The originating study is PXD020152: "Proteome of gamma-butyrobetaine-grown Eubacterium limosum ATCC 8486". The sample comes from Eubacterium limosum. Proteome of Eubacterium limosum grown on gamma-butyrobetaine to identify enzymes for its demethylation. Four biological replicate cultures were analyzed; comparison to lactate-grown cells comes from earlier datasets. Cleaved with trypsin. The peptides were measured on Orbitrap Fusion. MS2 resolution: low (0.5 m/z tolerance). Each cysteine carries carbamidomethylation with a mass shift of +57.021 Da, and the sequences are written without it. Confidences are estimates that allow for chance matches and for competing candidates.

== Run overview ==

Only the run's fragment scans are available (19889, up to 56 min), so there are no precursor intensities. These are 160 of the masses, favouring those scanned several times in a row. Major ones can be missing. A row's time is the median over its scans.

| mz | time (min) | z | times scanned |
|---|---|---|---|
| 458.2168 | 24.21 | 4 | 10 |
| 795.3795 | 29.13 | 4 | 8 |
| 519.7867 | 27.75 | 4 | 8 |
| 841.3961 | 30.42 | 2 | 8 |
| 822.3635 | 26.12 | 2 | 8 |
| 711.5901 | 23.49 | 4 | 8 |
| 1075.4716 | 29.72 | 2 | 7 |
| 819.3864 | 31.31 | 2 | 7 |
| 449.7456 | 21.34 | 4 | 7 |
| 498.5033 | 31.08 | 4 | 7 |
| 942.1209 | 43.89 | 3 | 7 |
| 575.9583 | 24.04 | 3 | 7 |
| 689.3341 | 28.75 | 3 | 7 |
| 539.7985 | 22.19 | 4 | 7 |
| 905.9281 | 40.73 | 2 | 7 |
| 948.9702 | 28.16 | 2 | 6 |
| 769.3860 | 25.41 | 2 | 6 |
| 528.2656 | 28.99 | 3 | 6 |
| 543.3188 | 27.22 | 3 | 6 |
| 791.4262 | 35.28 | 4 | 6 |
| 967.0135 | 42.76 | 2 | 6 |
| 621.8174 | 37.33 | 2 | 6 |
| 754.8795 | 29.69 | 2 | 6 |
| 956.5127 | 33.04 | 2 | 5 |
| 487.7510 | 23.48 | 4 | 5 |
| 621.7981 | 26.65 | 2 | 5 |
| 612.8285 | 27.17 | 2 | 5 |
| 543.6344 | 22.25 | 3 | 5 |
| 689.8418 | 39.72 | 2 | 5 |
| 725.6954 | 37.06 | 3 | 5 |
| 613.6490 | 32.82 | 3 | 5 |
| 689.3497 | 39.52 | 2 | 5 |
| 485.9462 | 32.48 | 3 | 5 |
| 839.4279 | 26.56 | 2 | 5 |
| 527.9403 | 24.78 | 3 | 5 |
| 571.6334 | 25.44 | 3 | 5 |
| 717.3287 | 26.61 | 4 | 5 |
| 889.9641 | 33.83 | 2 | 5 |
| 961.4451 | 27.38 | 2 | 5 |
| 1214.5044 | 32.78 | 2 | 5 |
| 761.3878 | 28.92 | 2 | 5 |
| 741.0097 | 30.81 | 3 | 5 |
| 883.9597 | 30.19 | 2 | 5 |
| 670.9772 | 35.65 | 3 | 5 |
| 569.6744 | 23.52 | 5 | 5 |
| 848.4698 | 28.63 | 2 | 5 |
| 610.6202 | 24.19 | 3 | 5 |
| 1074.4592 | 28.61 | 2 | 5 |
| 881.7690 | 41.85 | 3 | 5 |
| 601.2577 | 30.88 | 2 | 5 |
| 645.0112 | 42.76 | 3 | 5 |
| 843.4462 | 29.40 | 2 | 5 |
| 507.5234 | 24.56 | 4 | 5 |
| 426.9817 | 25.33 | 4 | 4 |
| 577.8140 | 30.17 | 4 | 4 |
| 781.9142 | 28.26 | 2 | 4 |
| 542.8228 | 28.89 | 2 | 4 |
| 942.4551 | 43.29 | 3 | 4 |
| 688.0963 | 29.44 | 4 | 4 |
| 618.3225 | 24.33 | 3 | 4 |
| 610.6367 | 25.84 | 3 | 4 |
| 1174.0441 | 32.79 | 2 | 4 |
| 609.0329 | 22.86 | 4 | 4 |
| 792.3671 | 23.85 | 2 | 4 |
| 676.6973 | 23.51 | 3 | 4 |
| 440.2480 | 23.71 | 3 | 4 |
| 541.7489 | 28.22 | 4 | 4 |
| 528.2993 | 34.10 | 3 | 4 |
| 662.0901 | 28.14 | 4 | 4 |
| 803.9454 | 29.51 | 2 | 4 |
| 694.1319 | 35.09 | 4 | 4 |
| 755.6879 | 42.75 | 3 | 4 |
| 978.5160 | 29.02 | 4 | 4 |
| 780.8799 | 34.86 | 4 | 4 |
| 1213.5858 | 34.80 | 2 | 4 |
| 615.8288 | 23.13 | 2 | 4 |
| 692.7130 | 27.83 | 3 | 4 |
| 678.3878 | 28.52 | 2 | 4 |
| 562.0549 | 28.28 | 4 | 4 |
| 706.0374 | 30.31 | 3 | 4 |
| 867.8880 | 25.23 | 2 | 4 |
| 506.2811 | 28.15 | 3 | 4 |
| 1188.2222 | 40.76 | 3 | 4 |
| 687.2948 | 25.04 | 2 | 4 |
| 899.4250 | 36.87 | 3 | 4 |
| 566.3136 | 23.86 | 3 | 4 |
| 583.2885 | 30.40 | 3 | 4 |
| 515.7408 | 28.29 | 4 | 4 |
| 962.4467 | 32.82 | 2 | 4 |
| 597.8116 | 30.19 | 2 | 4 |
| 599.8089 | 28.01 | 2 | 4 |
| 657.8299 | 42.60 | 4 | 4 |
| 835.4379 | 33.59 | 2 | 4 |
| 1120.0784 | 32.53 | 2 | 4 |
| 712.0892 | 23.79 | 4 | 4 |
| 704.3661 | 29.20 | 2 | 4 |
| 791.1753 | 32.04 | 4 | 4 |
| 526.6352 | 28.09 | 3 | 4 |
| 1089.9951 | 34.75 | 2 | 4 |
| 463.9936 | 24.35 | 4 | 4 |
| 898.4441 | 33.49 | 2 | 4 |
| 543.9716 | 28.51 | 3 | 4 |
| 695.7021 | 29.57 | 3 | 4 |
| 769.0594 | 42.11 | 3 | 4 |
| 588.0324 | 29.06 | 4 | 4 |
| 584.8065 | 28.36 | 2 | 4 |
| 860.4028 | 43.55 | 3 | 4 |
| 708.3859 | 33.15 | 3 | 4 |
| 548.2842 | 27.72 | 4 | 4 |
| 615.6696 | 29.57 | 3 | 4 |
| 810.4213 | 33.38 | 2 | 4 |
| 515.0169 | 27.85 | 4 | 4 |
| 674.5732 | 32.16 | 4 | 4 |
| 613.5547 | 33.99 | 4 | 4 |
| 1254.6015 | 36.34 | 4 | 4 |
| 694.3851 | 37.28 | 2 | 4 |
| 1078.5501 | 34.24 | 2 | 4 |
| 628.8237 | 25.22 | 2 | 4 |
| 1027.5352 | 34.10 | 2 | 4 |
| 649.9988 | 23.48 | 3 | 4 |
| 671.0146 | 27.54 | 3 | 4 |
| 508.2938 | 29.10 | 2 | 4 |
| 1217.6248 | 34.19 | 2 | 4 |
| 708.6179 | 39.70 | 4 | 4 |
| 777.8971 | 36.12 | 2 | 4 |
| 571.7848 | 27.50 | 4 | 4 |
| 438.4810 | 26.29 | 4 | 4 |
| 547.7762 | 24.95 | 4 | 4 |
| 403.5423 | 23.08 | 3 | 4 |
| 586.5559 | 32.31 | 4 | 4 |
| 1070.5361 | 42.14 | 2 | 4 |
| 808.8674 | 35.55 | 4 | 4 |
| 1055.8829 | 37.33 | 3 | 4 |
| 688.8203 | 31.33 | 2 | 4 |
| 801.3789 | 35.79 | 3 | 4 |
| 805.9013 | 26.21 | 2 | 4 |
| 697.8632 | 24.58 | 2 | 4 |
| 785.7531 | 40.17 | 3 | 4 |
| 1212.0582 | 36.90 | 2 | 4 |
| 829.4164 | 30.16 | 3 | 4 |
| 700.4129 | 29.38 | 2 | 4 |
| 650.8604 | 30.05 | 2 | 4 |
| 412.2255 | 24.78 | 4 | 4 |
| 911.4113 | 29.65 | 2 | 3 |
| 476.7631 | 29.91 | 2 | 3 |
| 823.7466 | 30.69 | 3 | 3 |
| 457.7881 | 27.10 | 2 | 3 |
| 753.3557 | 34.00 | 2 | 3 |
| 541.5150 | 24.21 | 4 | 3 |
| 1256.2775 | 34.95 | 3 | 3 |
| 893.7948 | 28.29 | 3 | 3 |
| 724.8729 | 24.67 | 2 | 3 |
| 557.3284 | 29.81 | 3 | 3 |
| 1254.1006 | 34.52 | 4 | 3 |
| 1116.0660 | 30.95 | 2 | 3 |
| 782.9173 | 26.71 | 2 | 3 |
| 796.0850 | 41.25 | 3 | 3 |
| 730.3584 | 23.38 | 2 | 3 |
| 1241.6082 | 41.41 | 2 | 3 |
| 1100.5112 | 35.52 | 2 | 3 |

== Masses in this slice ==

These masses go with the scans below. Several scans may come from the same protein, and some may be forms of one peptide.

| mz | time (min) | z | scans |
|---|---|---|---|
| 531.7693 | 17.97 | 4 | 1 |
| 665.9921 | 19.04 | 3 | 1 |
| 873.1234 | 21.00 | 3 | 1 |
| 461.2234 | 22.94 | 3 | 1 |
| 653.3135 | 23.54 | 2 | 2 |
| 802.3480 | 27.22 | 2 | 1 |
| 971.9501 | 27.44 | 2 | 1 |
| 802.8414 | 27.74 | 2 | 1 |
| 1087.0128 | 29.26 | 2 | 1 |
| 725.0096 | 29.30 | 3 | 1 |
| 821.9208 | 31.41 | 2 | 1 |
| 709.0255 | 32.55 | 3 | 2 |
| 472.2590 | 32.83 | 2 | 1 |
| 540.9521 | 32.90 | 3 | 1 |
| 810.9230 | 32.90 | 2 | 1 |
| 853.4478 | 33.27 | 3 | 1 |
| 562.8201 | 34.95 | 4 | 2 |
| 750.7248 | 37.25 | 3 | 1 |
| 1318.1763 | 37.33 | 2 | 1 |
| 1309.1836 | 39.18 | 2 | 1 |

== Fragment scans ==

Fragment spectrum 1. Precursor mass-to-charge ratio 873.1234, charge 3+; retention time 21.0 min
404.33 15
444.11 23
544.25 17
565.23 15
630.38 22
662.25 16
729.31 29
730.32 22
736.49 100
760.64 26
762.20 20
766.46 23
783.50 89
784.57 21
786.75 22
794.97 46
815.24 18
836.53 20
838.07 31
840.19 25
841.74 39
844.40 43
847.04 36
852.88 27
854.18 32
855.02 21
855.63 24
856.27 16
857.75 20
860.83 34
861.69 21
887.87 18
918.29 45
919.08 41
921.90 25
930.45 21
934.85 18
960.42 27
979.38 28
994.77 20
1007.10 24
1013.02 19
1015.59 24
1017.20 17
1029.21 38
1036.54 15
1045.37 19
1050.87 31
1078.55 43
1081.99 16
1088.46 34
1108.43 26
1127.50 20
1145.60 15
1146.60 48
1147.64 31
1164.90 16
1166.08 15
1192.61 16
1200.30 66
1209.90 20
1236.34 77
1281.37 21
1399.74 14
Assignments:
- y4, 404.33
- y6, 630.38
- y7, 729.31
- y10, 1015.59
- y11, 1146.60
- y15++, 794.97
- y16++, 844.40
- y17++, 918.29
- b4, 444.11
- b7, 783.50
- b8, 930.45
- b13++, 736.49
- b18++, 994.77
- b19++, 1050.87
- b21++, 1164.90
- b23++, 1236.34
- b22++ or y22-H2O++, 1200.30
- b7 isotope, 784.57
- y11 isotope, 1147.64
First choice: SIENPEIFVQTNVMGTQVLLDAAK
Assignment confidence: 0.90
Runners-up: none
Source protein: dTDP-glucose 4,6-dehydratase (B2M23_07230, A0AAC9QSZ8)

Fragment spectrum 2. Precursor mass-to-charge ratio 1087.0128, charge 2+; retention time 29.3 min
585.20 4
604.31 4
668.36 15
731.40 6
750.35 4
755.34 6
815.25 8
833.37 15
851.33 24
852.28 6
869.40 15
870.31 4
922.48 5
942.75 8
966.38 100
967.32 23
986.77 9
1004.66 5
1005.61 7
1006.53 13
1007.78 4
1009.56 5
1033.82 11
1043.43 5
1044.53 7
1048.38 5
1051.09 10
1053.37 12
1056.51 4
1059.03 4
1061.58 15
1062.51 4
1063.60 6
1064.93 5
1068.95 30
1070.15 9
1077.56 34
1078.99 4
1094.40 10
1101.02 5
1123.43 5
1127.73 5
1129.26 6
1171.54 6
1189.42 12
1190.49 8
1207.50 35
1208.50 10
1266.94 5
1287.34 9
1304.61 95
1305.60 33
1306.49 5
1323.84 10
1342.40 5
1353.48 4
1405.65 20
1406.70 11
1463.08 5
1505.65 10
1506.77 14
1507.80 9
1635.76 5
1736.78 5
Assignments:
- y6, 668.36
- y7, 755.34
- y10, 1094.40
- y11++, 604.31
- y12, 1304.61
- y13, 1405.65
- y14, 1506.77
- y15, 1635.76
- y16, 1736.78
- b14, 1505.65
- b7-H2O, 750.35
- b10-H2O, 1061.58
- b11-H2O, 1189.42
- b8-H2O or y8-H2O, 851.33
- y8 or b8, 869.40
- y9 or b9, 966.38
- y11 or b11, 1207.50
- precursor-H2O++, 1077.56
- b10-H2O isotope, 1062.51
- y12 isotope, 1305.60
- y13 isotope, 1406.70
- y14 isotope, 1507.80
First choice: TGMFTETTPIQPNSPYSSSK
Assignment confidence: 0.99
Runners-up: none
Source protein: dTDP-glucose 4,6-dehydratase (B2M23_07230, A0AAC9QSZ8)

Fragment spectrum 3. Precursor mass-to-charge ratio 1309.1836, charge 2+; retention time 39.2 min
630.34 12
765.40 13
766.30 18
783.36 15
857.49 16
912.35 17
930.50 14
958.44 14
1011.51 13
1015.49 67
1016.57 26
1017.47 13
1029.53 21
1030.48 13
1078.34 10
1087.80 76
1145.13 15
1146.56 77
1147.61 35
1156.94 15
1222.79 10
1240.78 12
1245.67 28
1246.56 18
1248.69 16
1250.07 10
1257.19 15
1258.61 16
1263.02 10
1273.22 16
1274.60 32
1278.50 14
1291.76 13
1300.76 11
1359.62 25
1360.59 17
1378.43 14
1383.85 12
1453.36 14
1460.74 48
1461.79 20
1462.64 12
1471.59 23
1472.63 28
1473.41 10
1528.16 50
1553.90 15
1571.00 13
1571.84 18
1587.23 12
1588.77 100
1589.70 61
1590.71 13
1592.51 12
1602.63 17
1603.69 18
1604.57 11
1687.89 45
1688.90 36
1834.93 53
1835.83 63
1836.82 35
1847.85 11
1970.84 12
The same neutral mass as scan 1, at another charge, but 18 min later. The peaks in common include that scan's b7, b8, y6, y10 and y11.
Assignments:
- y6, 630.34
- y8, 857.49
- y9, 958.44
- y10, 1015.49
- y11, 1146.56
- y12, 1245.67
- y13, 1359.62
- y14, 1460.74
- y15, 1588.77
- y16, 1687.89
- y17, 1834.93
- y20++, 1087.80
- b7, 783.36
- b8, 930.50
- b9, 1029.53
- b11, 1258.61
- b13, 1471.59
- b14, 1602.63
- b7-H2O, 765.40
- b7-NH3, 766.30
- b8-H2O, 912.35
- b9-H2O, 1011.51
- b18-NH3, 1970.84
- y10 isotope, 1016.57
- b9 isotope, 1030.48
- y11 isotope, 1147.61
- y12 isotope, 1246.56
- y13 isotope, 1360.59
- y14 isotope, 1461.79
- y15 isotope, 1589.70
- b14 isotope, 1603.69
- y16 isotope, 1688.90
- y17 isotope, 1835.83
First choice: SIENPEIFVQTNVMGTQVLLDAAK
Assignment confidence: 0.99
Runners-up: none
Source protein: dTDP-glucose 4,6-dehydratase (B2M23_07230, A0AAC9QSZ8)

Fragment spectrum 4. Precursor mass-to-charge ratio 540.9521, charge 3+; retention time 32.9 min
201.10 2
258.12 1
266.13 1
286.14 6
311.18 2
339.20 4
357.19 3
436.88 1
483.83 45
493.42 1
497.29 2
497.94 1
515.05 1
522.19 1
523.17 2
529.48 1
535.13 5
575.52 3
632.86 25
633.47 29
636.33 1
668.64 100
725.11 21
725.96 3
Assignments:
- y9++, 575.52
- y10++, 632.86
- y11++, 668.64
- y12++, 725.11
- y12+++, 483.83
- b3, 286.14
- b4, 357.19
- b4-H2O, 339.20
- precursor-H2O+++, 535.13
First choice: GDIADRPFINDLFK
Assignment confidence: 0.99
Runners-up: none
Source protein: dTDP-glucose 4,6-dehydratase (B2M23_07230, A0AAC9QSZ8)

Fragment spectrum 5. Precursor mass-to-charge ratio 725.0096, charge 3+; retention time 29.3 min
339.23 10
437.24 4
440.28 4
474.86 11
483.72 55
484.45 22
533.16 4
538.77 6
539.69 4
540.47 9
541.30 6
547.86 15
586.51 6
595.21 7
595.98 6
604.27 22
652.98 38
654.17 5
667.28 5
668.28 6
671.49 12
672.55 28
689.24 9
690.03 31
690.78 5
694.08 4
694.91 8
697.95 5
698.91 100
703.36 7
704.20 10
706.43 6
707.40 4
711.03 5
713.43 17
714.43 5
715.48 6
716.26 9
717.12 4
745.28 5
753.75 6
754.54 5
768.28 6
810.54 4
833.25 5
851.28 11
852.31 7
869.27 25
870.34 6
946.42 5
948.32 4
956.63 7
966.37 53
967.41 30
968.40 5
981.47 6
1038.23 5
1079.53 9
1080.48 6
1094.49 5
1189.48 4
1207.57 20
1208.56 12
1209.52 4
Assignments:
- y6, 668.28
- y10, 1094.49
- y10++, 547.86
- y13++, 703.36
- b4, 437.24
- b6, 667.28
- b7, 768.28
- b10, 1079.53
- b10++, 540.47
- y9++ or b9++, 483.72
- y11++ or b11++, 604.27
- y12++ or b12++, 652.98
- b8-H2O or y8-H2O, 851.28
- y8 or b8, 869.27
- y9 or b9, 966.37
- y11 or b11, 1207.57
- b10 isotope, 1080.48
First choice: TGMFTETTPIQPNSPYSSSK
Assignment confidence: 0.90
Runners-up: none
Source protein: dTDP-glucose 4,6-dehydratase (B2M23_07230, A0AAC9QSZ8)

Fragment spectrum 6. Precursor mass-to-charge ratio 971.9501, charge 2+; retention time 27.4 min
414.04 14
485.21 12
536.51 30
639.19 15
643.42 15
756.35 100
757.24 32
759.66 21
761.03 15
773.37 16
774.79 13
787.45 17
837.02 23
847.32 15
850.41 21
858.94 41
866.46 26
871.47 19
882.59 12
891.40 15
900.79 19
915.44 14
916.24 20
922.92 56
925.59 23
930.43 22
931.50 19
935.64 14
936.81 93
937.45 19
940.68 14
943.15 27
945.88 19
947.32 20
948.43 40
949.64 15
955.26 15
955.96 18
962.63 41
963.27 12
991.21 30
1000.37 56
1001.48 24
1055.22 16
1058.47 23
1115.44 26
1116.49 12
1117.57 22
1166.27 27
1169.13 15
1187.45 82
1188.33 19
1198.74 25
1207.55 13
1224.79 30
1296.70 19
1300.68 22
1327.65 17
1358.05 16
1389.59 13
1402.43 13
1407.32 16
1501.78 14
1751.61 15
Assignments:
- y6, 756.35
- y7, 871.47
- y8, 1000.37
- y9, 1115.44
- y11, 1300.68
- b3, 414.04
- b5, 643.42
- b10, 1187.45
- b12-H2O, 1389.59
- b15-NH3, 1751.61
- y4 or b9++, 536.51
- precursor-H2O++, 962.63
- y6 isotope, 757.24
- y8 isotope, 1001.48
- y9 isotope, 1116.49
- b10 isotope, 1188.33
First choice: NLWQTGKDEN[Deamidated]GYPTYR
Assignment confidence: 0.70
Runners-up: none
Source protein: dTDP-glucose 4,6-dehydratase (B2M23_07230, A0AAC9QSZ8), if the peptide is right

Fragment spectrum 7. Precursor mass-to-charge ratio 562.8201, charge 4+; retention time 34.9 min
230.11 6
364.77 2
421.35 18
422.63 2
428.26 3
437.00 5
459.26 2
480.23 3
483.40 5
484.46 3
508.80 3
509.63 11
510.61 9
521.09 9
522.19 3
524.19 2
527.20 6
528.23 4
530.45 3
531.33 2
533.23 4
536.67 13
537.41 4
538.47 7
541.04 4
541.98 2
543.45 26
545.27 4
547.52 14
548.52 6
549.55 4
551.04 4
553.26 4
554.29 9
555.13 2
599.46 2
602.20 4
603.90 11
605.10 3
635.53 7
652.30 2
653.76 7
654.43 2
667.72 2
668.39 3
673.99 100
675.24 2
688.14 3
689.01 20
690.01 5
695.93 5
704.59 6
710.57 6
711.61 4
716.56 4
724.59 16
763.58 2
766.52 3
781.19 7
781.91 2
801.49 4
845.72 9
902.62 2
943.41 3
Assignments:
- y8++, 421.35
- y10++, 547.52
- y11++, 603.90
- y13++, 689.01
- y14++, 724.59
- y15+++, 521.09
- y16++, 845.72
- y19+++, 673.99
- b2, 230.11
- b7, 801.49
- b9, 943.41
First choice: TQDTLEIAAVLHDIGIKPSVK
Assignment confidence: 0.99
Runners-up: none
Source protein: HD domain-containing protein (PTZ04_08145, A0ABT5UQJ1)

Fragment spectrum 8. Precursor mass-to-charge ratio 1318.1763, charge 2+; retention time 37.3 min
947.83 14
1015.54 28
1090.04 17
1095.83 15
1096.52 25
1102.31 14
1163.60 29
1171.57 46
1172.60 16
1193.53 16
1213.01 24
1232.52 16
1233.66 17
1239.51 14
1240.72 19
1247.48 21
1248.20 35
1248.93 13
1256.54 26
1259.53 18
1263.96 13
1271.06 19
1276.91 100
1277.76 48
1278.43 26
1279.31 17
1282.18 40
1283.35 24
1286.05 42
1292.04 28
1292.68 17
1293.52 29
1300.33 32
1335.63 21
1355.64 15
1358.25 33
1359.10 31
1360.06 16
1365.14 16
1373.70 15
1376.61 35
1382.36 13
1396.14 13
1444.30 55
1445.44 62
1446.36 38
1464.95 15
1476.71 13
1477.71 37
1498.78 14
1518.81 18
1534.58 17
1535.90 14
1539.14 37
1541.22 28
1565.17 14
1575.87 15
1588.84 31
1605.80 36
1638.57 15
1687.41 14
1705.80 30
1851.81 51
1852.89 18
Assignments: -
First choice: unidentified

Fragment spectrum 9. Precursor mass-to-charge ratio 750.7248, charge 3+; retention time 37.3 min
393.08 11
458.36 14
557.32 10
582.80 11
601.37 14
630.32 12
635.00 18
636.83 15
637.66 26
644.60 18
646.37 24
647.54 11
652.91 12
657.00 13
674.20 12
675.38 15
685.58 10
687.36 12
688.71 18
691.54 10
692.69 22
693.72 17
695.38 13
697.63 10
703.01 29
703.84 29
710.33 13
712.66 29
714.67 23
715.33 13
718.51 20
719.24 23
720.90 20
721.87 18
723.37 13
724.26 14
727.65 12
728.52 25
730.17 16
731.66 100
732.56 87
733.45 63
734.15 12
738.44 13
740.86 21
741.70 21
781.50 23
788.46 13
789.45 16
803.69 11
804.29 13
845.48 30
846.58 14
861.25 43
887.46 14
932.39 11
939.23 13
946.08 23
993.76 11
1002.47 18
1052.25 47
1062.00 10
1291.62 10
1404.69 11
Assignments: -
First choice: unknown

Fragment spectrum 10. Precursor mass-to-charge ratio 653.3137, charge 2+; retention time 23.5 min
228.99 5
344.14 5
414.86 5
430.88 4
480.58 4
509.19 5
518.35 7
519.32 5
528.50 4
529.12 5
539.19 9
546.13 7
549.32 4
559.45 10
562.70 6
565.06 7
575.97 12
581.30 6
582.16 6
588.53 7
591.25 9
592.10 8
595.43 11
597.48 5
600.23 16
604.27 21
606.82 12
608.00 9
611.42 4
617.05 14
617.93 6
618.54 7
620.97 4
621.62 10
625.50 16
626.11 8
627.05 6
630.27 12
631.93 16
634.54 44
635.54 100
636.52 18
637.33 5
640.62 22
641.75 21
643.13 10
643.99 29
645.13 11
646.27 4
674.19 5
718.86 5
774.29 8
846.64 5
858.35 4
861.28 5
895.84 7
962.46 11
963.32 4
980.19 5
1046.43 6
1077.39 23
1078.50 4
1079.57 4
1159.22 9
Assignments:
- y4, 518.35
- y6, 774.29
- y8, 962.46
- y9, 1077.39
- y9++, 539.19
- b2, 228.99
- b3, 344.14
- b9, 1046.43
- b10, 1159.22
- y7-NH3, 858.35
- b6-NH3, 643.13
- precursor-H2O++, 643.99
- y8 isotope, 963.32
- y9 isotope, 1078.50
First choice: DLDSTQQEELK
Assignment confidence: 0.99
Runners-up: none
Source protein: MarR family transcriptional regulator (B2M23_07605, A0AAC9W2R0)

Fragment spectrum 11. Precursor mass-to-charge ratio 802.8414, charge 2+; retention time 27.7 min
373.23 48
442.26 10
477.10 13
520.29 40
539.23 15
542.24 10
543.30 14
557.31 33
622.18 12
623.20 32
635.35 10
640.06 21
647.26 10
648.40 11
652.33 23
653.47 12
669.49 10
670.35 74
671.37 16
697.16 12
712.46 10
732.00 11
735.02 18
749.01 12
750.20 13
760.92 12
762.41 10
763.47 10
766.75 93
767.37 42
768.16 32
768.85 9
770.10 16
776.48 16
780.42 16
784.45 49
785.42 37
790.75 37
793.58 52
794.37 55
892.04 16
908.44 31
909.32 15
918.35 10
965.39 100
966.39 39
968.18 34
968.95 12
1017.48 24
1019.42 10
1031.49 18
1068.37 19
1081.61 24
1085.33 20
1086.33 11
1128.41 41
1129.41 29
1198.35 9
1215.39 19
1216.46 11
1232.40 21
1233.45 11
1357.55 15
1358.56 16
Assignments:
- y3, 373.23
- y4, 520.29
- y5, 648.40
- y7, 908.44
- y8, 965.39
- y9, 1128.41
- y11, 1357.55
- b4, 477.10
- b5, 640.06
- b6, 697.16
- b9, 1085.33
- b10, 1232.40
- b5-NH3, 623.20
- b9-NH3, 1068.37
- b10-NH3, 1215.39
- b5-H2O or y10++, 622.18
- precursor-H2O++, 793.58
- y7 isotope, 909.32
- y8 isotope, 966.39
- b9 isotope, 1086.33
- y9 isotope, 1129.41
- b10-NH3 isotope, 1216.46
- b10 isotope, 1233.45
- y11 isotope, 1358.56
First choice: CSNN[Deamidated]YGPYQFPEK
Assignment confidence: 0.60
Runners-up: CSN[Deamidated]NYGPYQFPEK 0.35
The peaks do not settle the modification site.
Source protein: dTDP-glucose 4,6-dehydratase (B2M23_07230, A0AAC9QSZ8)

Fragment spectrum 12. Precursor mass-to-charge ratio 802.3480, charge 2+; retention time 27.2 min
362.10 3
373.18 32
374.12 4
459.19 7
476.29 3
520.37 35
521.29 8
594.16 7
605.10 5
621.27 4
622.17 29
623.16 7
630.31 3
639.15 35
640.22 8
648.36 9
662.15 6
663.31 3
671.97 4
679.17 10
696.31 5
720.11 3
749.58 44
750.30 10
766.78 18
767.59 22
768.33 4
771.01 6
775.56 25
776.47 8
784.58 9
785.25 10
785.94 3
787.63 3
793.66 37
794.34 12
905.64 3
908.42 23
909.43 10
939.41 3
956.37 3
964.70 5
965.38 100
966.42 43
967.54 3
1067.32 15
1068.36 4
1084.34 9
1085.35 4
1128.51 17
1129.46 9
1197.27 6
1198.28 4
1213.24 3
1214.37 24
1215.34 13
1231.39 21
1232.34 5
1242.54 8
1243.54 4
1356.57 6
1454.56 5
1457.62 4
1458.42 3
Assignments:
- y3, 373.18
- y4, 520.37
- y5, 648.36
- y7, 908.42
- y8, 965.38
- y9, 1128.51
- y10, 1242.54
- y11, 1356.57
- b3, 362.10
- b5, 639.15
- b6, 696.31
- b8, 956.37
- b9, 1084.34
- b10, 1231.39
- b12, 1457.62
- y5-H2O, 630.31
- b4-NH3, 459.19
- b5-H2O, 621.27
- b5-NH3, 622.17
- b6-NH3, 679.17
- b8-NH3, 939.41
- b9-NH3, 1067.32
- b10-NH3, 1214.37
- precursor-H2O++, 793.66
- y3 isotope, 374.12
- y4 isotope, 521.29
- b5-NH3 isotope, 623.16
- b5 isotope, 640.22
- y7 isotope, 909.43
- y8 isotope, 966.42
- b9-NH3 isotope, 1068.36
- b9 isotope, 1085.35
- y9 isotope, 1129.46
- b10-NH3 isotope, 1215.34
- b10 isotope, 1232.34
- y10 isotope, 1243.54
- b12 isotope, 1458.42
First choice: CSNNYGPYQFPEK
Assignment confidence: 0.99
Runners-up: none
Source protein: dTDP-glucose 4,6-dehydratase (B2M23_07230, A0AAC9QSZ8)

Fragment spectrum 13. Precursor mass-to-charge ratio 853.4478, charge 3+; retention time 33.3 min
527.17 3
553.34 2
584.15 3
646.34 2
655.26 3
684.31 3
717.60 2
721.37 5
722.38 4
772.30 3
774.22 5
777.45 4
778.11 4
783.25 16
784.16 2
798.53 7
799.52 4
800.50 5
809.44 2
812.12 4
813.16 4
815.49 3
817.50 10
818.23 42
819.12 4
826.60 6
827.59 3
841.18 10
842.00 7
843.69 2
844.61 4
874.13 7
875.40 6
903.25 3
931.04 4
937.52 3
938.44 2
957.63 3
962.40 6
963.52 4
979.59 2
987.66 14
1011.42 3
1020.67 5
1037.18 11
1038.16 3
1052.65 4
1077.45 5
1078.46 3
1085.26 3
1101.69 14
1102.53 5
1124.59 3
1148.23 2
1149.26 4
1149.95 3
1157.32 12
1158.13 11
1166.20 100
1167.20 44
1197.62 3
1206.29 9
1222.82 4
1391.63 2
Assignments:
- y5, 646.34
- y7, 875.40
- y8, 962.40
- y9, 1077.45
- y15++, 874.13
- y17++, 987.66
- y18++, 1037.18
- y19++, 1101.69
- y20++, 1166.20
- y21++, 1222.82
- b5, 584.15
- b10, 1124.59
- b12++, 684.31
- b14++, 798.53
- b21++, 1206.29
- y20-H2O++, 1157.32
- y8 isotope, 963.52
- y9 isotope, 1078.46
First choice: IIEEVNIEALKDLDSTQQEELK with an M+1 precursor
Assignment confidence: 0.99
Runners-up: none
Source protein: MarR family transcriptional regulator (B2M23_07605, A0AAC9W2R0)

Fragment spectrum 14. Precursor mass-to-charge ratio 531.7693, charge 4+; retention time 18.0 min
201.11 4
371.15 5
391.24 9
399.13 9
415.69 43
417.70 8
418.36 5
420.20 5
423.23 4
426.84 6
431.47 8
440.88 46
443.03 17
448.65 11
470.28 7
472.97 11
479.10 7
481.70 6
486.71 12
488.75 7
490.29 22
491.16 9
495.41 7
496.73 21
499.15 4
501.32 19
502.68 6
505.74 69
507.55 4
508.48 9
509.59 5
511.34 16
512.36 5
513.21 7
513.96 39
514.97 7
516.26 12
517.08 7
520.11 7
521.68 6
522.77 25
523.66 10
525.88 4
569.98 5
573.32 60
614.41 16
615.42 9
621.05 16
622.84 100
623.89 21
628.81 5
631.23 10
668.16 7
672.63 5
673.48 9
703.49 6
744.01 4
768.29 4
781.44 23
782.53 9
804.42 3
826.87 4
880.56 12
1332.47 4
Assignments:
- y9++, 516.26
- y10++, 573.32
- y11++, 622.84
- y11+++, 415.69
- y12++, 672.63
- y12+++, 448.65
- b5, 668.16
- b6, 781.44
- b6++, 391.24
- b7, 880.56
- b7++, 440.88
- b8++, 490.29
- b10++, 621.05
- y3-H2O, 371.15
- b6 isotope, 782.53
First choice: KYNFDLVVNFAAESHVDR
Assignment confidence: 0.90
Runners-up: none
Source protein: dTDP-glucose 4,6-dehydratase (B2M23_07230, A0AAC9QSZ8)

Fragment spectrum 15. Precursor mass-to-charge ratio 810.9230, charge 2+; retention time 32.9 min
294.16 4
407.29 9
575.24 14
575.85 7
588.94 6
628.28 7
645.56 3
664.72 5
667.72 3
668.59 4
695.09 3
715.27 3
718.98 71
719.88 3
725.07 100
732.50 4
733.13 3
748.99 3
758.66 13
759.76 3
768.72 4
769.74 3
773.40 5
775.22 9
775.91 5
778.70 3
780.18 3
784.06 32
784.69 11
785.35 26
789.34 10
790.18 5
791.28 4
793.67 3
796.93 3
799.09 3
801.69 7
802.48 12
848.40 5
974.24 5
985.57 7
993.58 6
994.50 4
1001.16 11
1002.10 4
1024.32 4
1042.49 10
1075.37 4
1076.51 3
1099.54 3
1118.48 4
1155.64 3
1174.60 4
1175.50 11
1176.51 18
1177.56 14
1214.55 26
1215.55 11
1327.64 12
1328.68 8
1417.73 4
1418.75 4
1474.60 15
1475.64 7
Assignments:
- y2, 294.16
- y3, 407.29
- y8, 993.58
- y9++, 575.24
- y12++, 725.07
- b6, 628.28
- b9, 985.57
- b10, 1099.54
- b11, 1214.55
- b12, 1327.64
- b13, 1474.60
- y8 isotope, 994.50
- b11 isotope, 1215.55
- b12 isotope, 1328.68
- b13 isotope, 1475.64
First choice: GDIADRPFINDLFK
Assignment confidence: 0.99
Runners-up: none
Source protein: dTDP-glucose 4,6-dehydratase (B2M23_07230, A0AAC9QSZ8)

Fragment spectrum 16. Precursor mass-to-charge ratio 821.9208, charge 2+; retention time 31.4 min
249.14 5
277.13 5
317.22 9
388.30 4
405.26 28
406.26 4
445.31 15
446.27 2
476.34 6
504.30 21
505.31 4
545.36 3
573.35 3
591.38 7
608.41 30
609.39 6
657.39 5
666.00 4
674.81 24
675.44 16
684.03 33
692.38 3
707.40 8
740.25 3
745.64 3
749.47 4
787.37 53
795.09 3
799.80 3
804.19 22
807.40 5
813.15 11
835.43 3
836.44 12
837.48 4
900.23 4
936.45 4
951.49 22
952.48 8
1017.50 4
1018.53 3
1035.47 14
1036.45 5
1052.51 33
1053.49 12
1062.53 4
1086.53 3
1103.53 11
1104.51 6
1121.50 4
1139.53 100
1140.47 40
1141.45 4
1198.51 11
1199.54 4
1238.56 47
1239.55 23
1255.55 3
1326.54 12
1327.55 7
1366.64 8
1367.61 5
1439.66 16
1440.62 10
Assignments:
- y3, 317.22
- y4, 388.30
- y5, 445.31
- y6, 608.41
- y7, 707.40
- y8, 836.44
- y9, 951.49
- y10, 1052.51
- y11, 1139.53
- y12, 1238.56
- y13, 1366.64
- y13++, 684.03
- b2, 277.13
- b3, 405.26
- b4, 504.30
- b6, 692.38
- b7, 807.40
- b8, 936.45
- b9, 1035.47
- b10, 1198.51
- b11, 1255.55
- b12, 1326.54
- b13, 1439.66
- y11-H2O, 1121.50
- y13-H2O++, 674.81
- b5-H2O, 573.35
- b9-H2O, 1017.50
- a2, 249.14
- precursor-H2O++, 813.15
- b3 isotope, 406.26
- y5 isotope, 446.27
- b4 isotope, 505.31
- y6 isotope, 609.39
- y8 isotope, 837.48
- y9 isotope, 952.48
- b9 isotope, 1036.45
- y10 isotope, 1053.49
- y11 isotope, 1140.47
- b10 isotope, 1199.54
- y12 isotope, 1239.55
- b12 isotope, 1327.55
- y13 isotope, 1367.61
- b13 isotope, 1440.62
First choice: YLQVSTDEVYGALGK
Assignment confidence: 0.99
Runners-up: none
Source protein: dTDP-glucose 4,6-dehydratase (B2M23_07230, A0AAC9QSZ8)

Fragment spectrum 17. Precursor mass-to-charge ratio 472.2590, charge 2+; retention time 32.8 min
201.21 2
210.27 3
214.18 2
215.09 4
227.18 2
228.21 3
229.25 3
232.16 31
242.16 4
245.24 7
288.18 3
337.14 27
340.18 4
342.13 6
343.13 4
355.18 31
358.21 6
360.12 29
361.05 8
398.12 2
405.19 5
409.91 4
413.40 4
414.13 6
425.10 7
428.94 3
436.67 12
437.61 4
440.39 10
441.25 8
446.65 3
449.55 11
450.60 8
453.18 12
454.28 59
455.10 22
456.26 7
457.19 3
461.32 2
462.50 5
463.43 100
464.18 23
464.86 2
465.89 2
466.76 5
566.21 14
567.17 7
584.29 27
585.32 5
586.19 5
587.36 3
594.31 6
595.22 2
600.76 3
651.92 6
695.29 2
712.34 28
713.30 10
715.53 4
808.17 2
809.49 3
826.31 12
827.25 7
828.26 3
Assignments:
- y2, 232.16
- y3, 360.12
- b3, 358.21
- b5, 584.29
- b6, 712.34
- b7, 826.31
- y2-H2O, 214.18
- y2-NH3, 215.09
- y3-H2O, 342.13
- b3-H2O, 340.18
- b4-H2O, 453.18
- b5-H2O, 566.21
- b6-NH3, 695.29
- precursor-H2O++, 463.43
- y3 isotope, 361.05
- b5-H2O isotope, 567.17
- b5 isotope, 585.32
- b6 isotope, 713.30
- b7 isotope, 827.25
First choice: EVELLQNV
Assignment confidence: 0.99
Runners-up: none
Source protein: Probable endonuclease 4 (nfo, A0ABT5UNM3)

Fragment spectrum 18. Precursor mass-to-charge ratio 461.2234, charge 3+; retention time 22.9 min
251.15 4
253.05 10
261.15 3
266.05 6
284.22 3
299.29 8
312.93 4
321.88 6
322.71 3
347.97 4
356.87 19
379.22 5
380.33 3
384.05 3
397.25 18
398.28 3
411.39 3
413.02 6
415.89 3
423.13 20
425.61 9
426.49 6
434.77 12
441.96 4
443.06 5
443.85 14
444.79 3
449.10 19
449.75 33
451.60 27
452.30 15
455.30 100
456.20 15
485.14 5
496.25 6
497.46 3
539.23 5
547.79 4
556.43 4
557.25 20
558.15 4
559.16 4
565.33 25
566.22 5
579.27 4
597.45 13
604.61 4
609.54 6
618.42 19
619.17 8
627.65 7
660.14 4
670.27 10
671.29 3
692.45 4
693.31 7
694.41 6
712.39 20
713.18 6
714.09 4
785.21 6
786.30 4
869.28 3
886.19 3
Assignments:
- y2, 284.22
- y3, 397.25
- y4, 496.25
- y5, 597.45
- y5++, 299.29
- y6, 712.39
- y6++, 356.87
- y10++, 565.33
- y11+++, 423.13
- b2, 253.05
- b5, 557.25
- b6, 670.27
- b7, 785.21
- b8++, 443.85
- b11++, 618.42
- y3-H2O, 379.22
- b8-H2O++, 434.77
- precursor-H2O+++, 455.30
- y3 isotope, 398.28
- b5 isotope, 558.15
- b6 isotope, 671.29
- b7 isotope, 786.30
First choice: DHCSGIDTVLHK
Assignment confidence: 0.99
Runners-up: none
Source protein: dTDP-glucose 4,6-dehydratase (B2M23_07230, A0AAC9QSZ8)

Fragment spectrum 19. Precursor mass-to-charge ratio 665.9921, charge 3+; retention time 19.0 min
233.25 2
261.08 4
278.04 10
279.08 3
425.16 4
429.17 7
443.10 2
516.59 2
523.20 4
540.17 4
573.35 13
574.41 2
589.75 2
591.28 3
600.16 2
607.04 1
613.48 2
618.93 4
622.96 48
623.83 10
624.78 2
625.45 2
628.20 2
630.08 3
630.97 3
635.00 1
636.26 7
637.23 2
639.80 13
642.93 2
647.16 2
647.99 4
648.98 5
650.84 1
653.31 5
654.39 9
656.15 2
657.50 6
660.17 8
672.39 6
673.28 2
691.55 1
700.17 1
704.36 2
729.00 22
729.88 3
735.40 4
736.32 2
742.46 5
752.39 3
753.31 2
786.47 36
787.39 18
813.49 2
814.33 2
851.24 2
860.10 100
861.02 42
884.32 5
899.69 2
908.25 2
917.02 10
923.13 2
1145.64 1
Relative to scan 14, this peptide measures about 128.09 Da lighter. Shared peaks include that scan's y10++, y11++ and y12++. Moved by the same mass: that scan's b5 to 540.17 (b4 here), b6 to 653.31 (b5 here), b7 to 752.39 (b6 here).
Assignments:
- y6, 742.46
- y8, 884.32
- y10++, 573.35
- y11++, 622.96
- y12++, 672.39
- y13++, 729.00
- y14++, 786.47
- y15++, 860.10
- y16++, 917.02
- b2, 278.04
- b3, 425.16
- b4, 540.17
- b5, 653.31
- b6, 752.39
- b2-NH3, 261.08
- b4-NH3, 523.20
- b5-NH3, 636.26
- b6-NH3, 735.40
- b11-H2O++, 618.93
- precursor-H2O+++, 660.17
- b5-NH3 isotope, 637.23
- b6-NH3 isotope, 736.32
First choice: YNFDLVVNFAAESHVDR
Assignment confidence: 0.99
Runners-up: none
Source protein: dTDP-glucose 4,6-dehydratase (B2M23_07230, A0AAC9QSZ8)

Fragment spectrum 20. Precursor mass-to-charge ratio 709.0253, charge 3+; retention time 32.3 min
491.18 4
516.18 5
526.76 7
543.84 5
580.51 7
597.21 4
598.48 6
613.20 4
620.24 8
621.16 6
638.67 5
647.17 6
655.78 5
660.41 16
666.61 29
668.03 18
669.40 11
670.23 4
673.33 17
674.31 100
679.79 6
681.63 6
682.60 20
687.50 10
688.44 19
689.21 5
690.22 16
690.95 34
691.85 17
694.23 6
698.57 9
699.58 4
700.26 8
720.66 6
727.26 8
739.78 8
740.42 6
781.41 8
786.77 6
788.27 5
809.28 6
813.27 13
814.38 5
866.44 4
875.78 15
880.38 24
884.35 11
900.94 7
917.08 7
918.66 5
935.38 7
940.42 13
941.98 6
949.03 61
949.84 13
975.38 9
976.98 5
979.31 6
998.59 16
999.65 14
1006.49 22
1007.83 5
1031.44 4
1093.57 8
Assignments:
- y5, 613.20
- y7, 813.27
- y8, 884.35
- y9, 1031.44
- y9++, 516.18
- y16++, 917.08
- y17++, 998.59
- b5, 668.03
- b6, 781.41
- b7, 880.38
- b8, 979.31
- b9, 1093.57
- b17++, 975.38
- y7 isotope, 814.38
First choice: KYNFDLVVNFAAESHVDR with an M+1 precursor
Assignment confidence: 0.99
Runners-up: none
Source protein: dTDP-glucose 4,6-dehydratase (B2M23_07230, A0AAC9QSZ8)

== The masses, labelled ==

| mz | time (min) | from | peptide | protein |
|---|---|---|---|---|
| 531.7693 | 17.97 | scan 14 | KYNFDLVVNFAAESHVDR | dTDP-glucose 4,6-dehydratase (A0AAC9QSZ8) |
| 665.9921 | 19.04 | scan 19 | YNFDLVVNFAAESHVDR | dTDP-glucose 4,6-dehydratase (A0AAC9QSZ8) |
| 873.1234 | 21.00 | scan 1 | SIENPEIFVQTNVMGTQVLLDAAK | dTDP-glucose 4,6-dehydratase (A0AAC9QSZ8) |
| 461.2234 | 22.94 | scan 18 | DHCSGIDTVLHK | dTDP-glucose 4,6-dehydratase (A0AAC9QSZ8) |
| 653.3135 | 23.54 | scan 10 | DLDSTQQEELK | MarR family transcriptional regulator (A0AAC9W2R0) |
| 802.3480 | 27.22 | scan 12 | CSNNYGPYQFPEK | dTDP-glucose 4,6-dehydratase (A0AAC9QSZ8) |
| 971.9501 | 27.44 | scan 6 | NLWQTGKDEN[Deamidated]GYPTYR (uncertain) | dTDP-glucose 4,6-dehydratase (A0AAC9QSZ8), if the peptide is right |
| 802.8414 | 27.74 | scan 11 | CSNN[Deamidated]YGPYQFPEK (site uncertain) | dTDP-glucose 4,6-dehydratase (A0AAC9QSZ8) |
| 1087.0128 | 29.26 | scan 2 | TGMFTETTPIQPNSPYSSSK | dTDP-glucose 4,6-dehydratase (A0AAC9QSZ8) |
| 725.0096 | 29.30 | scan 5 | TGMFTETTPIQPNSPYSSSK | dTDP-glucose 4,6-dehydratase (A0AAC9QSZ8) |
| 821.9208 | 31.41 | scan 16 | YLQVSTDEVYGALGK | dTDP-glucose 4,6-dehydratase (A0AAC9QSZ8) |
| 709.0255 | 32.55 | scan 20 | KYNFDLVVNFAAESHVDR with an M+1 precursor | dTDP-glucose 4,6-dehydratase (A0AAC9QSZ8) |
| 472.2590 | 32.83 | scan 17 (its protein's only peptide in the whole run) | EVELLQNV | nfo (rests on one peptide) |
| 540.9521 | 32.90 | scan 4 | GDIADRPFINDLFK | dTDP-glucose 4,6-dehydratase (A0AAC9QSZ8) |
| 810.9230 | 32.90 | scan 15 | GDIADRPFINDLFK | dTDP-glucose 4,6-dehydratase (A0AAC9QSZ8) |
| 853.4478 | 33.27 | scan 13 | IIEEVNIEALKDLDSTQQEELK with an M+1 precursor | MarR family transcriptional regulator (A0AAC9W2R0) |
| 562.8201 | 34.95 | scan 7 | TQDTLEIAAVLHDIGIKPSVK | HD domain-containing protein (A0ABT5UQJ1) |
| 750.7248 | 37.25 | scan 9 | unlabelled | - |
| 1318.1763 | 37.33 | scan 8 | unlabelled | - |
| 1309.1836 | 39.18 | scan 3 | SIENPEIFVQTNVMGTQVLLDAAK | dTDP-glucose 4,6-dehydratase (A0AAC9QSZ8) |

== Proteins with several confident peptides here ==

- Scans 1, 2, 3, 4, 5, 11, 12, 14, 15, 16, 18, 19 and 20: 8 peptides of dTDP-glucose 4,6-dehydratase (B2M23_07230, A0AAC9QSZ8). These scans cover residues 59-114, 135-169, 192-204 and 236-247 of its 368 residues. Scan 6 may belong here too.
- Scans 10 and 13: 2 peptides of MarR family transcriptional regulator (B2M23_07605, A0AAC9W2R0). These scans cover residues 107-128 of its 140 residues.